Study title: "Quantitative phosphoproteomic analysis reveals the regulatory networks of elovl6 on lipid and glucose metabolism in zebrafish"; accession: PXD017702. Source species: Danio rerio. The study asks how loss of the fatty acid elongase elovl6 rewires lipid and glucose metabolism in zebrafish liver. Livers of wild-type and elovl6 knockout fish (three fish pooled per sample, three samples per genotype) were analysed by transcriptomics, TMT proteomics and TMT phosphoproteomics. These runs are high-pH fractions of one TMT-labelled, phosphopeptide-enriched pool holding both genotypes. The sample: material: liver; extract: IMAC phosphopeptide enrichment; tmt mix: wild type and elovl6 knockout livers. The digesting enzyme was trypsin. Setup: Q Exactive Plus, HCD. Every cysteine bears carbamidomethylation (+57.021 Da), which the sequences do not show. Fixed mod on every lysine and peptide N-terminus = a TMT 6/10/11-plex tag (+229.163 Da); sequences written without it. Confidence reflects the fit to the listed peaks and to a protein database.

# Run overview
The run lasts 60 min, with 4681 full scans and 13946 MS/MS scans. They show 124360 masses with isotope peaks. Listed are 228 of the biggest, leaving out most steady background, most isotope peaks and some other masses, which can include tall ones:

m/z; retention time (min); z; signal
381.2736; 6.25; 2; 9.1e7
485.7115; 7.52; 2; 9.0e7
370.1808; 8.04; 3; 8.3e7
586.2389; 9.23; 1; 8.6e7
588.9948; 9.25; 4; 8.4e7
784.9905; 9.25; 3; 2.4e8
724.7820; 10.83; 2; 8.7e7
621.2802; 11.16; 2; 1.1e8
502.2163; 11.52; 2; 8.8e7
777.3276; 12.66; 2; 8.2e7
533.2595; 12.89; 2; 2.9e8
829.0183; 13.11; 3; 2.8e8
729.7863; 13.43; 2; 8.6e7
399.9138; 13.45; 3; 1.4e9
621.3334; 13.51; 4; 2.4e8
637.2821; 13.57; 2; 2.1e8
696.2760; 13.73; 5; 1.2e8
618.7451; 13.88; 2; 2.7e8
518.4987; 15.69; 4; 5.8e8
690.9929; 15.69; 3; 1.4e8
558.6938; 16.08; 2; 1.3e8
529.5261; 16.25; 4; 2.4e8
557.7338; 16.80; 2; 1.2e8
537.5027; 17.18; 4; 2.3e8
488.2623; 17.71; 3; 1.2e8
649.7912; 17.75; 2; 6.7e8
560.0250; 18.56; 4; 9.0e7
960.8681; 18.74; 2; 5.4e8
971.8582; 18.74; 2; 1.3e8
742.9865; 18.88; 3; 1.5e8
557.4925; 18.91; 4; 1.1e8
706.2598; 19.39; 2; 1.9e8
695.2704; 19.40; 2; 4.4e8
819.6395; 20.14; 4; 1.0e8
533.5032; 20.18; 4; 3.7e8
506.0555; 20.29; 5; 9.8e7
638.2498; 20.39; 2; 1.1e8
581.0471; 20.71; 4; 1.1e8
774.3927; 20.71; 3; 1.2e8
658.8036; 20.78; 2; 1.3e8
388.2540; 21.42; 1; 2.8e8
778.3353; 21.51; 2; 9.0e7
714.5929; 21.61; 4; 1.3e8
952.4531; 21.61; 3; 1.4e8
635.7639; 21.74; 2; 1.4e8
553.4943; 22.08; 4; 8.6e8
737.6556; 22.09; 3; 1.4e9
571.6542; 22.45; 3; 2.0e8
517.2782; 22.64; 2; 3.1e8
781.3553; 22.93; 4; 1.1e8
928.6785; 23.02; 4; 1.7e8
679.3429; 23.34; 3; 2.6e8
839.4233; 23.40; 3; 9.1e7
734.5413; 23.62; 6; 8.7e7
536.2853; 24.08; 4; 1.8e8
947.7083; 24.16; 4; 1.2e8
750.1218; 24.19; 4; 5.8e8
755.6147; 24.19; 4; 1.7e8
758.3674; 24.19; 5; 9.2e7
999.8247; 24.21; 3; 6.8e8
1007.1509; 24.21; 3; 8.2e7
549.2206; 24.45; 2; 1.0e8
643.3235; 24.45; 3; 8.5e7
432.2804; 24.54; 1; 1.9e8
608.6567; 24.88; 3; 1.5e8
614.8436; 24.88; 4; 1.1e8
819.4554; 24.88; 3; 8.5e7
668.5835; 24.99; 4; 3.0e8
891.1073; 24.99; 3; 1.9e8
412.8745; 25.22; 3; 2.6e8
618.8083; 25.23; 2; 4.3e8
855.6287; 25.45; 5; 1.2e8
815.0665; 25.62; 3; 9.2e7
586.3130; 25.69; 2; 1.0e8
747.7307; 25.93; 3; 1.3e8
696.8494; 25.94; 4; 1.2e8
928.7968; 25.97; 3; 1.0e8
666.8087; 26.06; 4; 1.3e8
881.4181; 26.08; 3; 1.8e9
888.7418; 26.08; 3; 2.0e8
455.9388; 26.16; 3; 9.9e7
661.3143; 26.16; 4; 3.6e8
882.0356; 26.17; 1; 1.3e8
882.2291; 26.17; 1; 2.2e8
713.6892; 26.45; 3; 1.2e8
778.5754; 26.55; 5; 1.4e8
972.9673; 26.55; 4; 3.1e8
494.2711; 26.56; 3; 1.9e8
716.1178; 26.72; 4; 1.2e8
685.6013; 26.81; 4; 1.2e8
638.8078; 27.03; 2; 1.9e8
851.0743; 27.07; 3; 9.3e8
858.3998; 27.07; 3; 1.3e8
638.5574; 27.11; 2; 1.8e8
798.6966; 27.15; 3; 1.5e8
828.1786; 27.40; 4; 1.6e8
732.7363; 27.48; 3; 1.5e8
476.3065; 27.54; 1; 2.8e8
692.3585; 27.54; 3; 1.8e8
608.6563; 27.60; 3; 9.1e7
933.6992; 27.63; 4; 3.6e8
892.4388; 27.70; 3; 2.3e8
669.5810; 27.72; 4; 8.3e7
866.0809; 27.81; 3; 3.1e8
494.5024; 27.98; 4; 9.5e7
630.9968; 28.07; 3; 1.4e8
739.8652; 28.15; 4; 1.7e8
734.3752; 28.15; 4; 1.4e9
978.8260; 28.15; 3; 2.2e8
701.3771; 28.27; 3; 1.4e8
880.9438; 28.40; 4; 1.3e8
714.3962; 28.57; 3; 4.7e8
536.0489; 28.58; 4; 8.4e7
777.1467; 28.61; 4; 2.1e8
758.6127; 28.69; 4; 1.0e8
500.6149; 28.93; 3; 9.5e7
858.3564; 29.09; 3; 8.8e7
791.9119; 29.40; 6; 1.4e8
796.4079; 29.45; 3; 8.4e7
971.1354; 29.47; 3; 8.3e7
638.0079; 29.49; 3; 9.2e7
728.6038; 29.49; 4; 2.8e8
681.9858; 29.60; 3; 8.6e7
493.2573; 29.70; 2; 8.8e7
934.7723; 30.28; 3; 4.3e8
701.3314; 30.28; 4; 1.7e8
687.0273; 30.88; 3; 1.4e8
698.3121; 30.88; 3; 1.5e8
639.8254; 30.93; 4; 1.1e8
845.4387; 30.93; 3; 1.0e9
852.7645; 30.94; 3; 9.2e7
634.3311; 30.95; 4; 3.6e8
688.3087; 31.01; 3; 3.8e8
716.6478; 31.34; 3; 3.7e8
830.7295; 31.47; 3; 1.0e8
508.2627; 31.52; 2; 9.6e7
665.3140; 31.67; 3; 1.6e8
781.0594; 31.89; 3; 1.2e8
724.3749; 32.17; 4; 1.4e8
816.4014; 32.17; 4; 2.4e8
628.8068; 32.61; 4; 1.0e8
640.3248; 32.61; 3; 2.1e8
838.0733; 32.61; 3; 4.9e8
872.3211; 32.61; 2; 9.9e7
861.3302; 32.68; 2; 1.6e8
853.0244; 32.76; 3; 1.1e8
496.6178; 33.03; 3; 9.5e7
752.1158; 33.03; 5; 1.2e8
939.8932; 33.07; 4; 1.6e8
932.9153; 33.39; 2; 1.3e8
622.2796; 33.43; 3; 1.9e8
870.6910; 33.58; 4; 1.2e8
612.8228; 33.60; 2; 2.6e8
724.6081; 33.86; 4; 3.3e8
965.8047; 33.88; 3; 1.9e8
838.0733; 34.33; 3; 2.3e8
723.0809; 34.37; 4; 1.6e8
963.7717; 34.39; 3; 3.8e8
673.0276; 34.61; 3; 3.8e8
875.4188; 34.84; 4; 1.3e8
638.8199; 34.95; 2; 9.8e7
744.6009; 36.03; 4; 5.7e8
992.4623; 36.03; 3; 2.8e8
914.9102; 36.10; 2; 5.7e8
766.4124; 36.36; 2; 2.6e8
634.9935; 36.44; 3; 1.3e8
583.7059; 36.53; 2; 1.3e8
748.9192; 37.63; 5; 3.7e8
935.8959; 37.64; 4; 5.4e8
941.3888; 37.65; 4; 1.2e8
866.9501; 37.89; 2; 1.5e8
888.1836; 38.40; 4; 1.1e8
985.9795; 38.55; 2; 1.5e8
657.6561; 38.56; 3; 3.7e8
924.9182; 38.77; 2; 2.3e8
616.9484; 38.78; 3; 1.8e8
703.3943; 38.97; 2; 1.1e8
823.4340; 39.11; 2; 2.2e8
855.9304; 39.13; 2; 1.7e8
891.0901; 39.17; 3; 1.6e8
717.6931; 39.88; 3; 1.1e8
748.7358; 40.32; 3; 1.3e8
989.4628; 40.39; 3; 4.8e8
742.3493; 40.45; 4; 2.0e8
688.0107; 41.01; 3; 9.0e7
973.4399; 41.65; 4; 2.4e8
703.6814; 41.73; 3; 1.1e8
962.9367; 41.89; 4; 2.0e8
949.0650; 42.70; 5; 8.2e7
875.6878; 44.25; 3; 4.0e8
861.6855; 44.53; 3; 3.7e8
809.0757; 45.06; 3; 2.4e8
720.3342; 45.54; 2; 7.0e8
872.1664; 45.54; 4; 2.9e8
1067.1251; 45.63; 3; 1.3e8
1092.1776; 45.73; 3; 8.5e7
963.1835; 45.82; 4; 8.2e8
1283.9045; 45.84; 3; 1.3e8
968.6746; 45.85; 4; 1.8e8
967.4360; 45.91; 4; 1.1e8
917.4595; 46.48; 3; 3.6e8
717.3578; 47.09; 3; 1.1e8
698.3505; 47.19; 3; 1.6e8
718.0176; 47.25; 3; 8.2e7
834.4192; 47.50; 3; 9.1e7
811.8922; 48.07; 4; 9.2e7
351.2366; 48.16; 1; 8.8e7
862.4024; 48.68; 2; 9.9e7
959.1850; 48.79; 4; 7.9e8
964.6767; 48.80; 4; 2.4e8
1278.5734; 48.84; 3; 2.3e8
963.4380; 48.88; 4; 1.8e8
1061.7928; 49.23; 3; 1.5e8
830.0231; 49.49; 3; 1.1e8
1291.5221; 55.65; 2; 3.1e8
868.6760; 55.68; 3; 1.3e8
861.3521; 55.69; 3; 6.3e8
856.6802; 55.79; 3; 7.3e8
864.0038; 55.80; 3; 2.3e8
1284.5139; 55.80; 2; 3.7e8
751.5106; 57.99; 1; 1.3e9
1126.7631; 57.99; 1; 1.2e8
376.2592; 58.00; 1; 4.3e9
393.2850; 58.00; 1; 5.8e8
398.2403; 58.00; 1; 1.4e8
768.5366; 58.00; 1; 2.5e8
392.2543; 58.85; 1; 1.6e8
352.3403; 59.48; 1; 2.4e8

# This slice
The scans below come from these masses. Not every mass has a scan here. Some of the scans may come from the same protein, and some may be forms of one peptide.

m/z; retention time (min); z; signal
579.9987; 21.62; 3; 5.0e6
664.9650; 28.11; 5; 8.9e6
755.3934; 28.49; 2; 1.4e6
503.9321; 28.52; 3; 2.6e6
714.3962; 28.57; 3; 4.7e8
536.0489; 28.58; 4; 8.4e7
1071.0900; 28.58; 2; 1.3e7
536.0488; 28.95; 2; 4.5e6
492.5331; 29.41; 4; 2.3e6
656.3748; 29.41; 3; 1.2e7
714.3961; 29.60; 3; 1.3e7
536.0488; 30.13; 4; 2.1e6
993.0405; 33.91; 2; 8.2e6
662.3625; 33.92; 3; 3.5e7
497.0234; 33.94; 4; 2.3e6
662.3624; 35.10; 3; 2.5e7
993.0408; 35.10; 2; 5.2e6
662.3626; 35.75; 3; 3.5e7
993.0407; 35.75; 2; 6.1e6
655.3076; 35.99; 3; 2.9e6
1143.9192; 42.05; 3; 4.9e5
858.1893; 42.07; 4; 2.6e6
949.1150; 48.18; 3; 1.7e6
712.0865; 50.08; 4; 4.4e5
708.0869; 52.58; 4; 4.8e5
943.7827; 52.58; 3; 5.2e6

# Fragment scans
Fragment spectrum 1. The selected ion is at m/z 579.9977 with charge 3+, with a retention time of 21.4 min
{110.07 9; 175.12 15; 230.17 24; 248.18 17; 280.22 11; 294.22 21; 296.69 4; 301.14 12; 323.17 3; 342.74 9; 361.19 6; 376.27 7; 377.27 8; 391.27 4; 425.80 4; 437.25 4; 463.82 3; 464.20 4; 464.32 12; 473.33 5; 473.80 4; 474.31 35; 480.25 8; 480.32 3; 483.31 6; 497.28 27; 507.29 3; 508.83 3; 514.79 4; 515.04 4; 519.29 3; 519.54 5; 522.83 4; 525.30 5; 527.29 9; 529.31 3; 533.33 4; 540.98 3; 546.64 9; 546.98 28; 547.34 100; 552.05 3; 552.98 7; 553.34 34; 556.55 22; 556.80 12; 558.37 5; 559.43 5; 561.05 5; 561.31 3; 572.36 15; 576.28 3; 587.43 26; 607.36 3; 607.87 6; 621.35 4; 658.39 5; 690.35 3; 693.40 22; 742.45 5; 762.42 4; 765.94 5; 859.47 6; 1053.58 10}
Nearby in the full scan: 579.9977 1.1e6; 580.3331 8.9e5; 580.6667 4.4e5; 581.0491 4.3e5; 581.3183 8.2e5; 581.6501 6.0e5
Rank 1: KPPPS(+79.97)PVPPQR
Estimated probability: 90%
Protein: Coiled-coil and C2 domain-containing protein 1B (cc2d1a, A0A8M1Q7L9)
Assignments: 175.12 -> y1 +R, 497.28 -> y4 +PPQ, 693.40 -> y6 +PV, 576.28 -> y10++, 587.43 -> b1 +K, 294.22 -> b1++, 342.74 -> b2++ +P, 391.27 -> b3++ +P, 621.35 -> b7++, 480.25 -> y4-NH3, 762.42 -> y7-H3PO4, 859.47 -> y8-H3PO4, 1053.58 -> y10-H3PO4, 527.29 -> y10-H3PO4++, 474.31 -> b5-H3PO4++, 522.83 -> b6-H3PO4++, 572.36 -> b7-H3PO4++, 559.43 -> a1, 547.34 -> parent-H3PO4+++, 323.17 -> internal PPQ, 519.29 -> internal PVPPQ, 230.17 -> cleaved tag

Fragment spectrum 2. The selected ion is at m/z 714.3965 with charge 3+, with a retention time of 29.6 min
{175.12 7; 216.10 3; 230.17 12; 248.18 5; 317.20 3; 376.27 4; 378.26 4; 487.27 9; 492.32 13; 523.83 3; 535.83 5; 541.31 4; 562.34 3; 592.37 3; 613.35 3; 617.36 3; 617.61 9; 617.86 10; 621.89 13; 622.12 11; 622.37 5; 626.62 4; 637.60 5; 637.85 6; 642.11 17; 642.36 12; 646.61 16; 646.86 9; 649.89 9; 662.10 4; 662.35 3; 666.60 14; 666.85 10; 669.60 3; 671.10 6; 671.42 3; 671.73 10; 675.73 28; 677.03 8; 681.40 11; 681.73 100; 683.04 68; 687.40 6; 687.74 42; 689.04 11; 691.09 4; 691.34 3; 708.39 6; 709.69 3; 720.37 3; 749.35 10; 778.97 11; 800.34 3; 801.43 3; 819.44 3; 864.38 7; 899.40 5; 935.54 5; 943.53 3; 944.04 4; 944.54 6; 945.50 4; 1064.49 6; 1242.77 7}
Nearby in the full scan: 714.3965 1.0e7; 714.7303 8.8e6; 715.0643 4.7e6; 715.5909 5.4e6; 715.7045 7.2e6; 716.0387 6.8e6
Rank 1: SS(+79.97)TSQVPVSQVSIKR
Estimated probability: 55%
Alternatives: SST(+79.97)SQVPVSQVSIKR - 30%; another sequence or form - 15%
These differ only in where the modification sits.
Protein: Keratin, type I cytoskeletal 18 (krt18, Q7ZTS4) (or a close relative)
Assignments for the leading candidate: 175.12 -> y1 +R, 523.83 -> y7++, 1242.77 -> y9 +PV, 621.89 -> y9++, 671.42 -> y10++ +V, 778.97 -> y12++ +SQ, 317.20 -> b1 +S, 800.34 -> b5, 899.40 -> b6 +V, 487.27 -> b3-H3PO4, 801.43 -> b6-H3PO4, 681.73 -> parent-H3PO4+++, 708.39 -> parent-H2O+++, 230.17 -> cleaved tag

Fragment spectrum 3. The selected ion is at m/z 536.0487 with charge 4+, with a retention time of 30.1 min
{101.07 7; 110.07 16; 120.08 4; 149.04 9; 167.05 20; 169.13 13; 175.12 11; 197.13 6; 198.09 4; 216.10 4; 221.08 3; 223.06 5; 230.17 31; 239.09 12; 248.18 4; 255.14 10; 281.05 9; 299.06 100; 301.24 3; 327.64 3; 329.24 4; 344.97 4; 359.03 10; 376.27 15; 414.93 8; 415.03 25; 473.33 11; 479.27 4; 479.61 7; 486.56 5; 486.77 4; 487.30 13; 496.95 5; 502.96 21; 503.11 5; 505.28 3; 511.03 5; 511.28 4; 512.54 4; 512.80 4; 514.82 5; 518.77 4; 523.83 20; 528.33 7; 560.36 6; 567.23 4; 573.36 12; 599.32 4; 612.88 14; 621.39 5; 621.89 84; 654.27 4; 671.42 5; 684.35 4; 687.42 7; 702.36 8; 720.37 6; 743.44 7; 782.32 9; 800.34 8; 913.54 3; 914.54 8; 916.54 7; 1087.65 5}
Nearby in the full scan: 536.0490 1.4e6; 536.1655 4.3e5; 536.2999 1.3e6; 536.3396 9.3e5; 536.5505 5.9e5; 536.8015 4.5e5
Rank 1: S(+79.97)STSQVPVSQVSIKR
Estimated probability: 45%
Alternatives: SS(+79.97)TSQVPVSQVSIKR - 30%; SSTS(+79.97)QVPVSQVSIKR - 15%; another sequence or form - 10%
These differ only in where the modification sits.
Protein: Keratin, type I cytoskeletal 18 (krt18, Q7ZTS4) (or a close relative)
Assignments for the leading candidate: 175.12 -> y1 +R, 523.83 -> y7++, 573.36 -> y8++ +V, 621.89 -> y9++ +P, 414.93 -> y9+++, 671.42 -> y10++ +V, 800.34 -> b5, 514.82 -> y7-H2O++, 612.88 -> y9-H2O++, 567.23 -> b3-H2O, 654.27 -> b4-H2O, 702.36 -> b5-H3PO4, 782.32 -> b5-H2O, 101.07 -> imm. Q, 230.17 -> cleaved tag

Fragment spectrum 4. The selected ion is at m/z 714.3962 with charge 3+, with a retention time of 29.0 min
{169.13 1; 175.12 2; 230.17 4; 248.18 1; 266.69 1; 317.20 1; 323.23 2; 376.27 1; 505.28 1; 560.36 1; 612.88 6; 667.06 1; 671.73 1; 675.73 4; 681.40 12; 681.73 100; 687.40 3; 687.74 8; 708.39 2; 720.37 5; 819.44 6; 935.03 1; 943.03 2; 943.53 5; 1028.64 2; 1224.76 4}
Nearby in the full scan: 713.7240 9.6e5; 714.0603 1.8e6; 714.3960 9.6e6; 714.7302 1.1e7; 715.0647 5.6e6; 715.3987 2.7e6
Rank 1: SSTSQVPVSQVS(+79.97)IKR
Estimated probability: 60%
Alternatives: SSTSQVPVS(+79.97)QVSIKR - 40%
These differ only in where the modification sits.
Protein: Keratin, type I cytoskeletal 18 (krt18, Q7ZTS4) (or a close relative)
Assignments for the leading candidate: 175.12 -> y1 +R, 266.69 -> y2++ +K, 323.23 -> y3++ +I, 317.20 -> b1 +S, 505.28 -> b3 +ST, 720.37 -> b5 +SQ, 819.44 -> b6 +V, 1028.64 -> y7-H3PO4, 1224.76 -> y9-H3PO4, 612.88 -> y9-H3PO4++, 935.03 -> b14-H3PO4++, 681.73 -> parent-H3PO4+++, 708.39 -> parent-H2O+++, 230.17 -> cleaved tag

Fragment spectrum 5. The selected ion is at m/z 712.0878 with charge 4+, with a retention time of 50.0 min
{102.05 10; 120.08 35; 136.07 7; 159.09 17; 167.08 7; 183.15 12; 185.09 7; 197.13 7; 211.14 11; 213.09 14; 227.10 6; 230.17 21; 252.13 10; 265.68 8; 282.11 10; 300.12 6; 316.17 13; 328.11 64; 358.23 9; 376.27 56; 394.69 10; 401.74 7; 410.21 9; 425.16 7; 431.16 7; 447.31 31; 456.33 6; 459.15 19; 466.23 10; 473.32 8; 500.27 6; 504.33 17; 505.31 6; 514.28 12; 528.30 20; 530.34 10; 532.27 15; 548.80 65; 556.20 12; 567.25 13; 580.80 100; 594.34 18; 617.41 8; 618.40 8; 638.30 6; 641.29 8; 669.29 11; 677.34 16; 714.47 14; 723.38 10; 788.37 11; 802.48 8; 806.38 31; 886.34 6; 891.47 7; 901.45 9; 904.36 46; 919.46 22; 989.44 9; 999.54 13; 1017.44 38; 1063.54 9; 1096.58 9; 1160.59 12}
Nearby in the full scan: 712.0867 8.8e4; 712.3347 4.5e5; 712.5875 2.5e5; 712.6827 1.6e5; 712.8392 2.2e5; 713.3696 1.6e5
Rank 1: QS(+79.97)SYEIPDDMPLPPGWEM(+15.99)AK
Estimated probability: 55%
Alternatives: QSS(+79.97)YEIPDDMPLPPGWEM(+15.99)AK - 45%
These differ only in where the modification sits.
Protein: Transcriptional coactivator YAP1 (yap1, Q1L8J7)
Assignments for the leading candidate: 376.27 -> y1 +K, 447.31 -> y2 +A, 594.34 -> y3 +M(+15.99), 723.38 -> y4 +E, 1063.54 -> y7 +PGW, 532.27 -> y7++, 1160.59 -> y8 +P, 580.80 -> y8++, 358.23 -> b1 +Q, 904.36 -> b5, 1017.44 -> b6 +I, 530.34 -> y3-CH4SO, 999.54 -> y7-CH4SO, 500.27 -> y7-CH4SO++, 1096.58 -> y8-CH4SO, 548.80 -> y8-CH4SO++, 514.28 -> b3-H3PO4, 677.34 -> b4-H3PO4, 806.38 -> b5-H3PO4, 886.34 -> b5-H2O, 919.46 -> b6-H3PO4, 989.44 -> a6, 183.15 -> internal IP-CO, 185.09 -> internal PD-CO, 211.14 -> internal IP, 213.09 -> internal PD, 252.13 -> internal PPG, 328.11 -> internal PDD, 459.15 -> internal PDDM, 556.20 -> internal PDDMP, 567.25 -> internal PPGWE, 669.29 -> internal PDDMPL, 102.05 -> imm. E, 136.07 -> imm. Y, 159.09 -> imm. W, 230.17 -> cleaved tag

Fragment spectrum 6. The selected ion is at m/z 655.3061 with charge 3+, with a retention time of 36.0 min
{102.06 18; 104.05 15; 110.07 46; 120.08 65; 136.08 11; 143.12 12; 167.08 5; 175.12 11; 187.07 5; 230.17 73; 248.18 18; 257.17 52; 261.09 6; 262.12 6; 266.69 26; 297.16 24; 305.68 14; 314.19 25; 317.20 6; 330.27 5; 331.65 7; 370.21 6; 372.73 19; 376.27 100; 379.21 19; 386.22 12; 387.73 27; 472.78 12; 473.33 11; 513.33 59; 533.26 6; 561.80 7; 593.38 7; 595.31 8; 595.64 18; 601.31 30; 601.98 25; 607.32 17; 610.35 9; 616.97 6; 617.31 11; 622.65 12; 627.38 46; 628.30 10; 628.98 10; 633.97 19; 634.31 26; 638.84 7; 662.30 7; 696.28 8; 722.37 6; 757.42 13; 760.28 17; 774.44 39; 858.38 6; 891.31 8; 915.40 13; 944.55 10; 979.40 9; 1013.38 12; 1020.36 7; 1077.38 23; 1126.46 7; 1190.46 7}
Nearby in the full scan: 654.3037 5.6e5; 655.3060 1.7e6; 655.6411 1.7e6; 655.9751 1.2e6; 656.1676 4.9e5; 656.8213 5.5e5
Rank 1: SS(+79.97)M(+15.99)EMEGIFNHK
Estimated probability: 95%
Alternatives: S(+79.97)SM(+15.99)EMEGIFNHK - 5%
These differ only in where the modification sits.
Protein: Triple functional domain protein (trio, Q1LUA6)
Assignments for the leading candidate: 376.27 -> y1 +K, 513.33 -> y2 +H, 257.17 -> y2++, 627.38 -> y3 +N, 314.19 -> y3++, 774.44 -> y4 +F, 387.73 -> y4++, 944.55 -> y6 +GI, 472.78 -> y6++, 317.20 -> b1 +S, 760.28 -> b4 +S(+79.97)M(+15.99)E, 891.31 -> b5 +M, 1020.36 -> b6 +E, 1077.38 -> b7 +G, 1190.46 -> b8 +I, 610.35 -> y3-NH3, 305.68 -> y3-NH3++, 757.42 -> y4-NH3, 379.21 -> y4-NH3++, 386.22 -> b2-H3PO4, 533.26 -> b3-H3PO4, 662.30 -> b4-H3PO4, 696.28 -> b4-CH4SO, 979.40 -> b7-H3PO4, 1013.38 -> b7-CH4SO, 1126.46 -> b8-CH4SO, 622.65 -> parent-H3PO4+++, 633.97 -> parent-CH4SO+++, 187.07 -> internal EG, 261.09 -> internal EM, 262.12 -> internal FN, 102.06 -> imm. E, 104.05 -> imm. M, 110.07 -> imm. H, 120.08 -> imm. F, 230.17 -> cleaved tag, 634.31 -> parent-CH4SO+++ isotope

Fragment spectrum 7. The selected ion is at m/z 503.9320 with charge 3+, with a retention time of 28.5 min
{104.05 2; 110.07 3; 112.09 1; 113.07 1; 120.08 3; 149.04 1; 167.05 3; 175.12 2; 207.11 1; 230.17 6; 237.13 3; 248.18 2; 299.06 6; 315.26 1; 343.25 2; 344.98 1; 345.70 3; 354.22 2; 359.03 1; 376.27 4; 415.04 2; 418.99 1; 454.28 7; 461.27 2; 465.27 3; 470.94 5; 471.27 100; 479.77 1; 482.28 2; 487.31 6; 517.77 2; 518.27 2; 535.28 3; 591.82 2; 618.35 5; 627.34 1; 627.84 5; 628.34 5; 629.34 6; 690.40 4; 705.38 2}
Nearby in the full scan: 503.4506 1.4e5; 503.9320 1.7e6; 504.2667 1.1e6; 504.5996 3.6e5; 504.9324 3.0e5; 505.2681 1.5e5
Rank 1: LSGMSPRPLS(+79.97)R
Estimated probability: 99%
Protein: Triple functional domain protein (trio, Q1LUA6)
Assignments: 175.12 -> y1 +R, 343.25 -> b1 +L, 487.31 -> b3 +SG, 618.35 -> b4 +M, 705.38 -> b5 +S, 479.77 -> b7++ +PR, 454.28 -> y4-H3PO4, 354.22 -> y6-H3PO4++, 535.28 -> y10-H3PO4++, 315.26 -> a1, 471.27 -> parent-H3PO4+++, 104.05 -> imm. M, 112.09 -> imm. R-NH3, 230.17 -> cleaved tag

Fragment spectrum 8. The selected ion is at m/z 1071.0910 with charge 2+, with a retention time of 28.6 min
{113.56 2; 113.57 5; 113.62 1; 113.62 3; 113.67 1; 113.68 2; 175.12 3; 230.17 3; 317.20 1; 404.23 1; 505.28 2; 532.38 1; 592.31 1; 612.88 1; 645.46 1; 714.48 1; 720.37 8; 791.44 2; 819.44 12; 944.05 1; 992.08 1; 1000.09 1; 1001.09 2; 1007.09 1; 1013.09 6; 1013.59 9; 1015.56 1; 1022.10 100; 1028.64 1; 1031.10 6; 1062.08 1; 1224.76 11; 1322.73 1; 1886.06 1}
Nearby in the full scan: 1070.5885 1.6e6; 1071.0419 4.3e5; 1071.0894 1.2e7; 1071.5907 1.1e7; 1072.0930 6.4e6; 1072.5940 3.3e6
Rank 1: SSTSQVPVSQVS(+79.97)IKR
Estimated probability: 85%
Alternatives: SSTSQVPVS(+79.97)QVSIKR - 10%
These differ only in where the modification sits.
Protein: Keratin, type I cytoskeletal 18 (krt18, Q7ZTS4) (or a close relative)
Assignments for the leading candidate: 175.12 -> y1 +R, 532.38 -> y2 +K, 645.46 -> y3 +I, 1322.73 -> y9, 317.20 -> b1 +S, 404.23 -> b2 +S, 505.28 -> b3 +T, 592.31 -> b4 +S, 720.37 -> b5 +Q, 819.44 -> b6 +V, 1015.56 -> b8 +PV, 714.48 -> y4-H3PO4, 1028.64 -> y7-H3PO4, 1224.76 -> y9-H3PO4, 612.88 -> y9-H3PO4++, 791.44 -> a6, 1022.10 -> parent-H3PO4++, 1062.08 -> parent-H2O++, 230.17 -> cleaved tag

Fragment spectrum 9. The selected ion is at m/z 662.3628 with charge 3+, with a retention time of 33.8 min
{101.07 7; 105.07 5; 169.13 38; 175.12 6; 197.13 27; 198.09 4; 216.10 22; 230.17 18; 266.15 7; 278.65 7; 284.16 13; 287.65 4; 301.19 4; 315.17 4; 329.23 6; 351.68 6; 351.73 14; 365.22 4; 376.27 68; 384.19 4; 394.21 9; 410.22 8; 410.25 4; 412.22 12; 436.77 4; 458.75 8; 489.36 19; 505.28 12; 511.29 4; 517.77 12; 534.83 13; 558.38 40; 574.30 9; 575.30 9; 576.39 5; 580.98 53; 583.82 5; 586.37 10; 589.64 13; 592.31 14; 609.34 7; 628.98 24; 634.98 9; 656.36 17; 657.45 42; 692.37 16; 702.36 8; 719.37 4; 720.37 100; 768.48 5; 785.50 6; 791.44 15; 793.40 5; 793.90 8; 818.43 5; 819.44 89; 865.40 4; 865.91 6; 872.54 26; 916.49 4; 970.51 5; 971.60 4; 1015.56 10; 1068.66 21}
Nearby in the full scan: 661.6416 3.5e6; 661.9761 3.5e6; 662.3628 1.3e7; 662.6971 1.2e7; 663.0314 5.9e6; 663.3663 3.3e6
Compared with scan 8, this peptide measures about 156.10 Da lighter. Recurring here: that scan's b3, b4, b5, b6 and b8. Moved by the same mass: that scan's y2 to 376.27 (y1 here), y3 to 489.36 (y2 here).
Rank 1: SSTSQVPVSQVS(+79.97)IK
Estimated probability: 99%
Protein: Keratin, type I cytoskeletal 18 (krt18, Q7ZTS4) (or a close relative)
Assignments: 376.27 -> y1 +K, 489.36 -> y2 +I, 656.36 -> y3 +S(+79.97), 970.51 -> y6 +SQV, 583.82 -> y8++ +PV, 505.28 -> b3 +SST, 592.31 -> b4 +S, 720.37 -> b5 +Q, 819.44 -> b6 +V, 916.49 -> b7 +P, 1015.56 -> b8 +V, 558.38 -> y3-H3PO4, 657.45 -> y4-H3PO4, 329.23 -> y4-H3PO4++, 785.50 -> y5-H3PO4, 872.54 -> y6-H3PO4, 436.77 -> y6-H3PO4++, 971.60 -> y7-H3PO4, 1068.66 -> y8-H3PO4, 534.83 -> y8-H3PO4++, 575.30 -> y8-NH3++, 574.30 -> b4-H2O, 702.36 -> b5-H2O, 692.37 -> a5, 791.44 -> a6, 169.13 -> internal VP-CO, 197.13 -> internal VP, 198.09 -> internal SQ-H2O, 216.10 -> internal SQ, 266.15 -> internal PVS-H2O, 284.16 -> internal PVS, 315.17 -> internal SQV, 412.22 -> internal SQVP, 511.29 -> internal PVSQV, 101.07 -> imm. Q, 230.17 -> cleaved tag

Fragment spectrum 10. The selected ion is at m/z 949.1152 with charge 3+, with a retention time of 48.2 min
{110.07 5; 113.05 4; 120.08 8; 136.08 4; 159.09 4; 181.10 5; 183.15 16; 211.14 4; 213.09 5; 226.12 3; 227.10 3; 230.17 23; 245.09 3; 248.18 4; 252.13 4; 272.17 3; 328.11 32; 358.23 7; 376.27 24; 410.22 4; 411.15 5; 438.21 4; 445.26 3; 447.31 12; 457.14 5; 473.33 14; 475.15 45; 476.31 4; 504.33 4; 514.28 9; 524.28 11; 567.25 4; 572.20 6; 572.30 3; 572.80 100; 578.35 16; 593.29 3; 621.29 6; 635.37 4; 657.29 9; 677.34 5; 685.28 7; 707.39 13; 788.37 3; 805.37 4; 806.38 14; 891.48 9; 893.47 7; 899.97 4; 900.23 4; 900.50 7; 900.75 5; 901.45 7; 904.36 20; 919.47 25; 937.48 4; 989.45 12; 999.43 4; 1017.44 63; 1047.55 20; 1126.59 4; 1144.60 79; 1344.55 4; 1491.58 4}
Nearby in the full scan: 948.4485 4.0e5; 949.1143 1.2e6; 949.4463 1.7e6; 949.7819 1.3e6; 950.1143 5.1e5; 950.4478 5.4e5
Rank 1: QSS(+79.97)YEIPDDM(+15.99)PLPPGWEMAK
Estimated probability: 95%
Protein: Transcriptional coactivator YAP1 (yap1, Q1L8J7)
Assignments: 376.27 -> y1 +K, 447.31 -> y2 +A, 578.35 -> y3 +M, 707.39 -> y4 +E, 893.47 -> y5 +W, 1047.55 -> y7 +PG, 524.28 -> y7++, 1144.60 -> y8 +P, 572.80 -> y8++, 358.23 -> b1 +Q, 445.26 -> b2 +S, 904.36 -> b5 +S(+79.97)YE, 1017.44 -> b6 +I, 1344.55 -> b9 +PDD, 1491.58 -> b10 +M(+15.99), 1126.59 -> y8-H2O, 514.28 -> b3-H3PO4, 677.34 -> b4-H3PO4, 806.38 -> b5-H3PO4, 919.47 -> b6-H3PO4, 999.43 -> b6-H2O, 989.45 -> a6, 183.15 -> internal IP-CO, 211.14 -> internal IP, 213.09 -> internal PD, 245.09 -> internal M(+15.99)P, 252.13 -> internal PPG, 328.11 -> internal PDD, 438.21 -> internal PPGW, 475.15 -> internal PDDM(+15.99), 567.25 -> internal PPGWE, 572.20 -> internal PDDM(+15.99)P, 685.28 -> internal PDDM(+15.99)PL, 136.08 -> imm. Y, 159.09 -> imm. W, 230.17 -> cleaved tag

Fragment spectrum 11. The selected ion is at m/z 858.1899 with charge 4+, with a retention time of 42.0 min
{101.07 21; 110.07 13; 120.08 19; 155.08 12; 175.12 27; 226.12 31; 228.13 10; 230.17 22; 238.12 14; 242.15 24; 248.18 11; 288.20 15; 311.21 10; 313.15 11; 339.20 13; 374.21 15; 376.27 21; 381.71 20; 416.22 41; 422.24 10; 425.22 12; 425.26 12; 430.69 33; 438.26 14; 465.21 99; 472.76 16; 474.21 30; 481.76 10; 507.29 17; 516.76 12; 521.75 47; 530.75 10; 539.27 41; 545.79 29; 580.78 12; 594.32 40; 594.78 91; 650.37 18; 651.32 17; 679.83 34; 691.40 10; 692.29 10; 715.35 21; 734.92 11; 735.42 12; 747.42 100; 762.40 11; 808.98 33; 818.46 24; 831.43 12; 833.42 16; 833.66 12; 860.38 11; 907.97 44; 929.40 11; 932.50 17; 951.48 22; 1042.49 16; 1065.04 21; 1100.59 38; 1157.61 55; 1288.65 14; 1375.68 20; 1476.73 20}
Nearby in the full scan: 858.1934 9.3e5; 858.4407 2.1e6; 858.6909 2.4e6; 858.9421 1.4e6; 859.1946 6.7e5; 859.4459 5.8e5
Rank 1: AHS(+79.97)SPASLQLGAVSPGALTSMGPANAPPQHLR
Estimated probability: 55%
Alternatives: AHSS(+79.97)PASLQLGAVSPGALTSMGPANAPPQHLR - 40%
These differ only in where the modification sits.
Protein: Transcriptional coactivator YAP1 (yap1, Q1L8J7)
Assignments for the leading candidate: 175.12 -> y1 +R, 288.20 -> y2 +L, 425.26 -> y3 +H, 650.37 -> y5 +PQ, 747.42 -> y6 +P, 374.21 -> y6++, 818.46 -> y7 +A, 932.50 -> y8 +N, 1100.59 -> y10 +PA, 1157.61 -> y11 +G, 1288.65 -> y12 +M, 1375.68 -> y13 +S, 1476.73 -> y14 +T, 907.97 -> y18++, 951.48 -> y19++ +S, 1065.04 -> y22++ +GAV, 438.26 -> b2 +AH, 692.29 -> b4 +S(+79.97)S, 860.38 -> b6 +PA, 430.69 -> b6++, 474.21 -> b7++ +S, 530.75 -> b8++ +L, 594.78 -> b9++ +Q, 651.32 -> b10++ +L, 679.83 -> b11++ +G, 715.35 -> b12++ +A, 507.29 -> b3-H3PO4, 594.32 -> b4-H3PO4, 762.40 -> b6-H3PO4, 381.71 -> b6-H3PO4++, 929.40 -> b7-H2O, 425.22 -> b7-H3PO4++, 465.21 -> b7-H2O++, 1042.49 -> b8-H2O, 481.76 -> b8-H3PO4++, 521.75 -> b8-H2O++, 545.79 -> b9-H3PO4++, 155.08 -> internal PG, 226.12 -> internal PQ, 228.13 -> internal GAV, 242.15 -> internal LQ, 313.15 -> internal SPGA, 339.20 -> internal PGAL, 101.07 -> imm. Q, 110.07 -> imm. H, 230.17 -> cleaved tag

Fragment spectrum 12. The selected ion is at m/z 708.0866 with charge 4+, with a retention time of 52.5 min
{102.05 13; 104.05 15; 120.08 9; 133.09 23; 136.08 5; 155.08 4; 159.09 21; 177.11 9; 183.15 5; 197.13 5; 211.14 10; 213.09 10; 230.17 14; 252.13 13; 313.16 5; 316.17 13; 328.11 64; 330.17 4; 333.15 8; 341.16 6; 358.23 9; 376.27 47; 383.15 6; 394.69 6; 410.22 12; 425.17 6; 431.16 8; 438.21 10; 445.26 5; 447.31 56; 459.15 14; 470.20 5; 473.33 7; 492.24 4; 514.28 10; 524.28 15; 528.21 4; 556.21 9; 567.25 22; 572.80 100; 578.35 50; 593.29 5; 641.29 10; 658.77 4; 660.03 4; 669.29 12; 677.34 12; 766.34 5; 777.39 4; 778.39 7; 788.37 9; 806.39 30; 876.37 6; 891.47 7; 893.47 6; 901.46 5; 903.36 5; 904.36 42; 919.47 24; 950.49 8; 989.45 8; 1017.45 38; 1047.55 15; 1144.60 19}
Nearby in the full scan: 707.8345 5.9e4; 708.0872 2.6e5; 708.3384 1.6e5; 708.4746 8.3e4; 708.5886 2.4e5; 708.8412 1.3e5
Relative to scan 10, this peptide measures about 16.01 Da lighter. The peaks in common include that scan's y1, y2, y3, y5, y7, y7++, y8 and y8++.
Rank 1: QSS(+79.97)YEIPDDMPLPPGWEMAK
Estimated probability: 95%
Alternatives: QS(+79.97)SYEIPDDMPLPPGWEMAK - 5%
These differ only in where the modification sits.
Protein: Transcriptional coactivator YAP1 (yap1, Q1L8J7)
Assignments for the leading candidate: 376.27 -> y1 +K, 447.31 -> y2 +A, 578.35 -> y3 +M, 893.47 -> y5 +WE, 950.49 -> y6 +G, 1047.55 -> y7 +P, 524.28 -> y7++, 1144.60 -> y8 +P, 572.80 -> y8++, 358.23 -> b1 +Q, 445.26 -> b2 +S, 904.36 -> b5 +S(+79.97)YE, 1017.45 -> b6 +I, 514.28 -> b3-H3PO4, 677.34 -> b4-H3PO4, 806.39 -> b5-H3PO4, 919.47 -> b6-H3PO4, 876.37 -> a5, 989.45 -> a6, 155.08 -> internal PG, 183.15 -> internal IP-CO, 211.14 -> internal IP, 213.09 -> internal PD, 252.13 -> internal PPG, 328.11 -> internal PDD, 341.16 -> internal PGW, 438.21 -> internal PPGW, 459.15 -> internal PDDM, 470.20 -> internal PGWE, 556.21 -> internal PDDMP, 567.25 -> internal PPGWE, 669.29 -> internal PDDMPL, 102.05 -> imm. E, 104.05 -> imm. M, 136.08 -> imm. Y, 159.09 -> imm. W, 230.17 -> cleaved tag

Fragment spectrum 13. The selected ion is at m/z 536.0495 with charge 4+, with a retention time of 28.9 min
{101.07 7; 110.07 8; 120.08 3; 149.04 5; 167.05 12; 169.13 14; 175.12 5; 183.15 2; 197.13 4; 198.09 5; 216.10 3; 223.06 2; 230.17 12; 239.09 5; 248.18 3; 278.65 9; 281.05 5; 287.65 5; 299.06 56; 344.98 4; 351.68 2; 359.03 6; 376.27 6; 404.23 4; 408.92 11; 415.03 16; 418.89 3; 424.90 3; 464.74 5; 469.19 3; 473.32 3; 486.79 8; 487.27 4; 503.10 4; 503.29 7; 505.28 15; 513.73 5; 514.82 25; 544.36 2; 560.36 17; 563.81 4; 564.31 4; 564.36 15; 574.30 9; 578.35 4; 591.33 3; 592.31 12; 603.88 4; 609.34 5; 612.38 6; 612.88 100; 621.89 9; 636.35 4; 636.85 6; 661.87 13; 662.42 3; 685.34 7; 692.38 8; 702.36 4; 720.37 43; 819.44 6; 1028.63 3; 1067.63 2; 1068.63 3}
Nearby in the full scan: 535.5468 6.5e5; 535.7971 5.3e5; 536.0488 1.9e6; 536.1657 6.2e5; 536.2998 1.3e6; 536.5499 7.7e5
Same neutral mass as scan 8, at another charge and at about the same time. The peaks in common include that scan's b2, b3, b4, b5, b6 and y1.
Rank 1: SSTSQVPVSQVS(+79.97)IKR
Estimated probability: 55%
Alternatives: SSTSQVPVS(+79.97)QVSIKR - 40%
These differ only in where the modification sits.
Protein: Keratin, type I cytoskeletal 18 (krt18, Q7ZTS4) (or a close relative)
Assignments for the leading candidate: 175.12 -> y1 +R, 563.81 -> y7++, 661.87 -> y9++ +PV, 404.23 -> b2 +SS, 505.28 -> b3 +T, 592.31 -> b4 +S, 720.37 -> b5 +Q, 819.44 -> b6 +V, 1028.63 -> y7-H3PO4, 514.82 -> y7-H3PO4++, 564.36 -> y8-H3PO4++, 612.88 -> y9-H3PO4++, 662.42 -> y10-H3PO4++, 487.27 -> b3-H2O, 574.30 -> b4-H2O, 702.36 -> b5-H2O, 564.31 -> a4, 692.38 -> a5, 169.13 -> internal VP-CO, 197.13 -> internal VP, 198.09 -> internal SQ-H2O, 216.10 -> internal SQ, 101.07 -> imm. Q, 230.17 -> cleaved tag

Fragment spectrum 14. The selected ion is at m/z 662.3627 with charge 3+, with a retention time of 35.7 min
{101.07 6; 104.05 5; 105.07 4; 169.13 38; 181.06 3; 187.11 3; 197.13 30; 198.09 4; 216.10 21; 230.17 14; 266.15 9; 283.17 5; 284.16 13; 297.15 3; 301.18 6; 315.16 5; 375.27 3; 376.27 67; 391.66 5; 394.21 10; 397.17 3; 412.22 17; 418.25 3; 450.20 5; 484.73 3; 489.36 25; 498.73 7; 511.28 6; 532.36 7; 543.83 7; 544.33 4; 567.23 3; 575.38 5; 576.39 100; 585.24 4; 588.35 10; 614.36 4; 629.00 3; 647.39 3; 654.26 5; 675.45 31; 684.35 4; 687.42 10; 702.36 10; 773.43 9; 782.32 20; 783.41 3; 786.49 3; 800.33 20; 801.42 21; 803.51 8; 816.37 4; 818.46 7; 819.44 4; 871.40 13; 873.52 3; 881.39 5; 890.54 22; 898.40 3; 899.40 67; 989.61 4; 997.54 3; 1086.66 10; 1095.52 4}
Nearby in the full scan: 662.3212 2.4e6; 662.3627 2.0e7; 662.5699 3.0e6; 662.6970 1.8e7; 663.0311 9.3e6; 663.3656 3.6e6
Rank 1: S(+79.97)STSQVPVSQVSIK
Estimated probability: 80%
Alternatives: SS(+79.97)TSQVPVSQVSIK - 15%
These differ only in where the modification sits.
Protein: Keratin, type I cytoskeletal 18 (krt18, Q7ZTS4) (or a close relative)
Assignments for the leading candidate: 376.27 -> y1 +K, 489.36 -> y2 +I, 576.39 -> y3 +S, 675.45 -> y4 +V, 803.51 -> y5 +Q, 890.54 -> y6 +S, 989.61 -> y7 +V, 1086.66 -> y8 +P, 543.83 -> y8++, 397.17 -> b1 +S(+79.97), 585.24 -> b3 +ST, 800.33 -> b5 +SQ, 899.40 -> b6 +V, 1095.52 -> b8 +PV, 786.49 -> y5-NH3, 873.52 -> y6-NH3, 567.23 -> b3-H2O, 654.26 -> b4-H2O, 702.36 -> b5-H3PO4, 782.32 -> b5-H2O, 801.42 -> b6-H3PO4, 881.39 -> b6-H2O, 997.54 -> b8-H3PO4, 871.40 -> a6, 169.13 -> internal VP-CO, 187.11 -> internal VS, 197.13 -> internal VP, 198.09 -> internal SQ-H2O, 216.10 -> internal SQ, 266.15 -> internal PVS-H2O, 284.16 -> internal PVS, 297.15 -> internal SQV-H2O, 315.16 -> internal SQV, 412.22 -> internal SQVP, 511.28 -> internal PVSQV, 101.07 -> imm. Q, 230.17 -> cleaved tag

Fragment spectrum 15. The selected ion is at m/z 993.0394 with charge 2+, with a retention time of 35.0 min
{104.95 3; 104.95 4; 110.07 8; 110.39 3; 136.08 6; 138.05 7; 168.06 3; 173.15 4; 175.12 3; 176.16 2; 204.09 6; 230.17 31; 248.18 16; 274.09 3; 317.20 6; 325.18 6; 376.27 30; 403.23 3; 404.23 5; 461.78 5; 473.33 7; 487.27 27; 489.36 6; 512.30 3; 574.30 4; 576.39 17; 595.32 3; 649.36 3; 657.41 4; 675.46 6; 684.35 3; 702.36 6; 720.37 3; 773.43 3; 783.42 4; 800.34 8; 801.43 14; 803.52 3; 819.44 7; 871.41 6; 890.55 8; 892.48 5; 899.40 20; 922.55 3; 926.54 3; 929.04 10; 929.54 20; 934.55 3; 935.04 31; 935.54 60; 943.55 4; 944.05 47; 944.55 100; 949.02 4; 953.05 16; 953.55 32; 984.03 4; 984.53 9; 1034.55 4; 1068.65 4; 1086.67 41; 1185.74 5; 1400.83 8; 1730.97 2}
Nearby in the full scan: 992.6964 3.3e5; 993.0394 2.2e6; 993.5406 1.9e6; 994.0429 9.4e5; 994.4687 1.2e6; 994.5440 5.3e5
Relative to scan 8, the neutral mass is about 156.10 Da lighter. The peaks in common include scan 8's b1 and b2. Moved by the same mass: that scan's y2 to 376.27 (y1 here), y3 to 489.36 (y2 here).
Rank 1: SST(+79.97)SQVPVSQVSIK
Estimated probability: 90%
Alternatives: SSTS(+79.97)QVPVSQVSIK - 5%
These differ only in where the modification sits.
Protein: Keratin, type I cytoskeletal 18 (krt18, Q7ZTS4) (or a close relative)
Assignments for the leading candidate: 376.27 -> y1 +K, 489.36 -> y2 +I, 576.39 -> y3 +S, 675.46 -> y4 +V, 803.52 -> y5 +Q, 890.55 -> y6 +S, 1086.67 -> y8 +PV, 1185.74 -> y9 +V, 1400.83 -> y11 +SQ, 317.20 -> b1 +S, 404.23 -> b2 +S, 800.34 -> b5 +T(+79.97)SQ, 899.40 -> b6 +V, 1068.65 -> y8-H2O, 487.27 -> b3-H3PO4, 574.30 -> b4-H3PO4, 702.36 -> b5-H3PO4, 801.43 -> b6-H3PO4, 871.41 -> a6, 944.05 -> parent-H3PO4++, 984.03 -> parent-H2O++, 325.18 -> internal QVP, 230.17 -> cleaved tag, 944.55 -> parent-H3PO4++ isotope

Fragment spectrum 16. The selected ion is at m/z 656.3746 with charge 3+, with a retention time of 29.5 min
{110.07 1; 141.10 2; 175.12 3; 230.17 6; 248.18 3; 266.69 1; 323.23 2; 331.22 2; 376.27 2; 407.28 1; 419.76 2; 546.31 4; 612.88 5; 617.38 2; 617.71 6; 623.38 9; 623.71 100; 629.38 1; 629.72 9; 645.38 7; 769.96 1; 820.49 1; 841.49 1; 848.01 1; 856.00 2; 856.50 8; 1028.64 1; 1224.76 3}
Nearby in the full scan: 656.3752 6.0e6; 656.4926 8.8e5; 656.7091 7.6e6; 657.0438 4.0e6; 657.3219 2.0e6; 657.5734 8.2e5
Relative to scan 8, this peptide measures about 174.07 Da lighter. Recurring here: that scan's y1. Moved by the same mass: that scan's b3 to 331.22 (b1 here), b5 to 546.31 (b3 here), b6 to 645.38 (b4 here), b8 to 841.49 (b6 here).
Rank 1: TSQVPVSQVS(+79.97)IKR
Estimated probability: 90%
Alternatives: TSQVPVS(+79.97)QVSIKR - 10%
These differ only in where the modification sits.
Protein: Keratin, type I cytoskeletal 18 (krt18, Q7ZTS4) (or a close relative)
Assignments for the leading candidate: 175.12 -> y1 +R, 266.69 -> y2++ +K, 323.23 -> y3++ +I, 331.22 -> b1 +T, 546.31 -> b3 +SQ, 645.38 -> b4 +V, 841.49 -> b6 +PV, 407.28 -> y5-H3PO4++, 1028.64 -> y7-H3PO4, 1224.76 -> y9-H3PO4, 612.88 -> y9-H3PO4++, 769.96 -> y12-H3PO4++, 848.01 -> b12-H3PO4++, 617.38 -> a4, 623.71 -> parent-H3PO4+++, 230.17 -> cleaved tag

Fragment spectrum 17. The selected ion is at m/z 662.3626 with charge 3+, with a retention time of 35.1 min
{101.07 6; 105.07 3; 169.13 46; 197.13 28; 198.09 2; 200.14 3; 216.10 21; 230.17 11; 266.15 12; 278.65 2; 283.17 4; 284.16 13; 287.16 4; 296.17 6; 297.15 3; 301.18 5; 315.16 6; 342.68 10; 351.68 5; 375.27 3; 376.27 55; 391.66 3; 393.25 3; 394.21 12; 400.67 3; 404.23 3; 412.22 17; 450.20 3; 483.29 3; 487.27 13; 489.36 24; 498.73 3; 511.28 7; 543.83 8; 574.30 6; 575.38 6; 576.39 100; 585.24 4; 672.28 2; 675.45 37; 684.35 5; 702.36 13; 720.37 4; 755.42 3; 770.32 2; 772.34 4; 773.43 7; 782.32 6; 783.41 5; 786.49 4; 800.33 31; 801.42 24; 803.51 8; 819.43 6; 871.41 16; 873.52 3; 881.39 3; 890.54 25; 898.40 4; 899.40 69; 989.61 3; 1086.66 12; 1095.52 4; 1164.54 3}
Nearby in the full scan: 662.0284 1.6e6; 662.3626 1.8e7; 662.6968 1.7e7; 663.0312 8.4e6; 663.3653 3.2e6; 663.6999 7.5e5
The same neutral mass as scan 15, in a different charge state and at about the same time. Shared peaks include that scan's b6, y1, y2, y3, y4, y5, y6 and y8.
Rank 1: SST(+79.97)SQVPVSQVSIK
Estimated probability: 75%
Alternatives: SS(+79.97)TSQVPVSQVSIK - 15%; S(+79.97)STSQVPVSQVSIK - 10%
These differ only in where the modification sits.
Protein: Keratin, type I cytoskeletal 18 (krt18, Q7ZTS4) (or a close relative)
Assignments for the leading candidate: 376.27 -> y1 +K, 489.36 -> y2 +I, 576.39 -> y3 +S, 675.45 -> y4 +V, 803.51 -> y5 +Q, 890.54 -> y6 +S, 989.61 -> y7 +V, 1086.66 -> y8 +P, 543.83 -> y8++, 404.23 -> b2 +SS, 585.24 -> b3 +T(+79.97), 672.28 -> b4 +S, 800.33 -> b5 +Q, 899.40 -> b6 +V, 1095.52 -> b8 +PV, 786.49 -> y5-NH3, 393.25 -> y5-H2O++, 873.52 -> y6-NH3, 487.27 -> b3-H3PO4, 574.30 -> b4-H3PO4, 702.36 -> b5-H3PO4, 782.32 -> b5-H2O, 801.42 -> b6-H3PO4, 881.39 -> b6-H2O, 1164.54 -> b9-H2O, 772.34 -> a5, 871.41 -> a6, 169.13 -> internal VP-CO, 197.13 -> internal VP, 198.09 -> internal SQ-H2O, 216.10 -> internal SQ, 266.15 -> internal PVS-H2O, 284.16 -> internal PVS, 297.15 -> internal SQV-H2O, 315.16 -> internal SQV, 412.22 -> internal SQVP, 511.28 -> internal PVSQV, 101.07 -> imm. Q, 230.17 -> cleaved tag

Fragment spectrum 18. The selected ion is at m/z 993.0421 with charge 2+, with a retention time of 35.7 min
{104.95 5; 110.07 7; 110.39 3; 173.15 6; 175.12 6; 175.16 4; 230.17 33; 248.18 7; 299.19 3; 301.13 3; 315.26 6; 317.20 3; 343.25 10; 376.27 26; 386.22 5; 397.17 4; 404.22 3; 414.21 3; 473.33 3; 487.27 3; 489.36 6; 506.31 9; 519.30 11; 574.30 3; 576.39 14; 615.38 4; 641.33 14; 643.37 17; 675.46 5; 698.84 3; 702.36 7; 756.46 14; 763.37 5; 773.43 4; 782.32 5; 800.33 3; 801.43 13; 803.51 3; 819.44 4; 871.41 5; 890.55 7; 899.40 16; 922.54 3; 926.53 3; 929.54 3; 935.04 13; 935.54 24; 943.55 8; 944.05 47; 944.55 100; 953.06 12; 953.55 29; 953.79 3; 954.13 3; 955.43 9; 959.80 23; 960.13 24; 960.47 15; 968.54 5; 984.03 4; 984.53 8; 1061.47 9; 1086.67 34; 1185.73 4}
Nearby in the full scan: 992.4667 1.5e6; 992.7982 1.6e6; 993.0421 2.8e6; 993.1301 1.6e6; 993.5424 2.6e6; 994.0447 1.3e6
Rank 1: S(+79.97)STSQVPVSQVSIK
Estimated probability: 50%
Alternatives: SS(+79.97)TSQVPVSQVSIK - 40%; SST(+79.97)SQVPVSQVSIK - 5%
These differ only in where the modification sits.
Protein: Keratin, type I cytoskeletal 18 (krt18, Q7ZTS4) (or a close relative)
Assignments for the leading candidate: 376.27 -> y1 +K, 489.36 -> y2 +I, 576.39 -> y3 +S, 675.46 -> y4 +V, 803.51 -> y5 +Q, 890.55 -> y6 +S, 1086.67 -> y8 +PV, 1185.73 -> y9 +V, 397.17 -> b1 +S(+79.97), 800.33 -> b5, 899.40 -> b6 +V, 386.22 -> b2-H3PO4, 487.27 -> b3-H3PO4, 574.30 -> b4-H3PO4, 702.36 -> b5-H3PO4, 782.32 -> b5-H2O, 801.43 -> b6-H3PO4, 871.41 -> a6, 944.05 -> parent-H3PO4++, 984.03 -> parent-H2O++, 230.17 -> cleaved tag, 944.55 -> parent-H3PO4++ isotope, 984.53 -> parent-H2O++ isotope

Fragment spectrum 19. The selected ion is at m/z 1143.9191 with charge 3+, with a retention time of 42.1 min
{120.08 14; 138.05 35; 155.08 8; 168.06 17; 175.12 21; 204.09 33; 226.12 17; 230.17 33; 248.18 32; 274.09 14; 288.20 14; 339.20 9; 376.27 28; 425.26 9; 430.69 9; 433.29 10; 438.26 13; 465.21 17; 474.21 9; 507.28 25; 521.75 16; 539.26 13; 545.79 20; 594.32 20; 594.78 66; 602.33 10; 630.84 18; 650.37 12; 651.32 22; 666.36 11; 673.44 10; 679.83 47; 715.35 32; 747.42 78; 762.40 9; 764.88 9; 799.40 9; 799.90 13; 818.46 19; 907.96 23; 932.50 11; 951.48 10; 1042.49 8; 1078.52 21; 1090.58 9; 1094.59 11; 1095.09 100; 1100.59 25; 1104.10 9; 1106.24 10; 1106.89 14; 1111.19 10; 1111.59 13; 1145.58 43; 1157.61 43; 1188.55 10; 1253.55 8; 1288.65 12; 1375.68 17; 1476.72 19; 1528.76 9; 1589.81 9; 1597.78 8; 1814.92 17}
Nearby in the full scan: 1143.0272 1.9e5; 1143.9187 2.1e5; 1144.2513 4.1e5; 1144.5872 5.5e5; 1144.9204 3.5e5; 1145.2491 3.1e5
Rank 1: AHSS(+79.97)PASLQLGAVSPGALTSMGPANAPPQHLR
Estimated probability: 55%
Alternatives: AHS(+79.97)SPASLQLGAVSPGALTSMGPANAPPQHLR - 45%
These differ only in where the modification sits.
Protein: Transcriptional coactivator YAP1 (yap1, Q1L8J7)
Assignments for the leading candidate: 175.12 -> y1 +R, 288.20 -> y2 +L, 425.26 -> y3 +H, 650.37 -> y5 +PQ, 747.42 -> y6 +P, 818.46 -> y7 +A, 932.50 -> y8 +N, 1100.59 -> y10 +PA, 1157.61 -> y11 +G, 1288.65 -> y12 +M, 1375.68 -> y13 +S, 1476.72 -> y14 +T, 1589.81 -> y15 +L, 1814.92 -> y18 +PGA, 907.96 -> y18++, 951.48 -> y19++ +S, 438.26 -> b2 +AH, 430.69 -> b6++, 474.21 -> b7++ +S, 1188.55 -> b9 +LQ, 594.78 -> b9++, 651.32 -> b10++ +L, 679.83 -> b11++ +G, 715.35 -> b12++ +A, 1528.76 -> b13 +V, 764.88 -> b13++, 507.28 -> b3-H2O, 594.32 -> b4-H3PO4, 762.40 -> b6-H3PO4, 465.21 -> b7-H2O++, 1042.49 -> b8-H2O, 521.75 -> b8-H2O++, 1090.58 -> b9-H3PO4, 545.79 -> b9-H3PO4++, 602.33 -> b10-H3PO4++, 630.84 -> b11-H3PO4++, 666.36 -> b12-H3PO4++, 1597.78 -> b14-H2O, 799.40 -> b14-H2O++, 155.08 -> internal PG, 226.12 -> internal PQ, 339.20 -> internal PGAL, 230.17 -> cleaved tag, 799.90 -> b14-H2O++ isotope

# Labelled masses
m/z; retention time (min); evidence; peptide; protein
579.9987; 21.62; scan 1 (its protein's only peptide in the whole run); KPPPS(+79.97)PVPPQR; cc2d1a (rests on one peptide)
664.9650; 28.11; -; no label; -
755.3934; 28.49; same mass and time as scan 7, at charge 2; LSGMSPRPLS(+79.97)R; trio
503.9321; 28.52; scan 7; LSGMSPRPLS(+79.97)R; trio
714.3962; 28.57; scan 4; SSTSQVPVSQVS(+79.97)IKR (site uncertain); krt18 (or a close relative)
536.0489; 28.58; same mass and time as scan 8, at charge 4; SSTSQVPVSQVS(+79.97)IKR (site uncertain); krt18 (or a close relative)
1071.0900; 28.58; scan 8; SSTSQVPVSQVS(+79.97)IKR (site uncertain); krt18 (or a close relative)
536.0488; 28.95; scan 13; SSTSQVPVSQVS(+79.97)IKR (site uncertain); krt18 (or a close relative)
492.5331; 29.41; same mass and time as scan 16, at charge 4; TSQVPVSQVS(+79.97)IKR (site uncertain); krt18 (or a close relative)
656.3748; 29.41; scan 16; TSQVPVSQVS(+79.97)IKR (site uncertain); krt18 (or a close relative)
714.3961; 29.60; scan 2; SS(+79.97)TSQVPVSQVSIKR (site uncertain); krt18 (or a close relative)
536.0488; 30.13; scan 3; S(+79.97)STSQVPVSQVSIKR (site uncertain); krt18 (or a close relative)
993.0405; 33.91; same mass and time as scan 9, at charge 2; SSTSQVPVSQVS(+79.97)IK; krt18 (or a close relative)
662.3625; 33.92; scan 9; SSTSQVPVSQVS(+79.97)IK; krt18 (or a close relative)
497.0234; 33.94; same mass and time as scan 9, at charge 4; SSTSQVPVSQVS(+79.97)IK; krt18 (or a close relative)
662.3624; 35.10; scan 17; SST(+79.97)SQVPVSQVSIK (site uncertain); krt18 (or a close relative)
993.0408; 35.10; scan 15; SST(+79.97)SQVPVSQVSIK (site uncertain); krt18 (or a close relative)
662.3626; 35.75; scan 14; S(+79.97)STSQVPVSQVSIK (site uncertain); krt18 (or a close relative)
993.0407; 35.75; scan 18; S(+79.97)STSQVPVSQVSIK (site uncertain); krt18 (or a close relative)
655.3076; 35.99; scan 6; SS(+79.97)M(+15.99)EMEGIFNHK (site uncertain); trio
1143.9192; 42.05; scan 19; AHSS(+79.97)PASLQLGAVSPGALTSMGPANAPPQHLR (site uncertain); yap1
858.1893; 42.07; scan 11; AHS(+79.97)SPASLQLGAVSPGALTSMGPANAPPQHLR (site uncertain); yap1
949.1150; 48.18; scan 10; QSS(+79.97)YEIPDDM(+15.99)PLPPGWEMAK; yap1
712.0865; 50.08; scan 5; QS(+79.97)SYEIPDDMPLPPGWEM(+15.99)AK (site uncertain); yap1
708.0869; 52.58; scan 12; QSS(+79.97)YEIPDDMPLPPGWEMAK (site uncertain); yap1
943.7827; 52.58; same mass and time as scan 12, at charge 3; QSS(+79.97)YEIPDDMPLPPGWEMAK (site uncertain); yap1

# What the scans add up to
- Scans 2, 3, 4, 8, 9, 13, 14, 15, 16, 17 and 18: 3 peptides of Keratin, type I cytoskeletal 18 (krt18, Q7ZTS4). These scans cover residues 11-25 of its 431 residues.
- Scans 5, 10, 11, 12 and 19: 2 peptides of Transcriptional coactivator YAP1 (yap1, Q1L8J7). These scans cover residues 85-136 of its 442 residues.
- Scans 6 and 7: 2 peptides of Triple functional domain protein (trio, Q1LUA6). These scans cover residues 1673-1684 and 2314-2324 of its 3028 residues.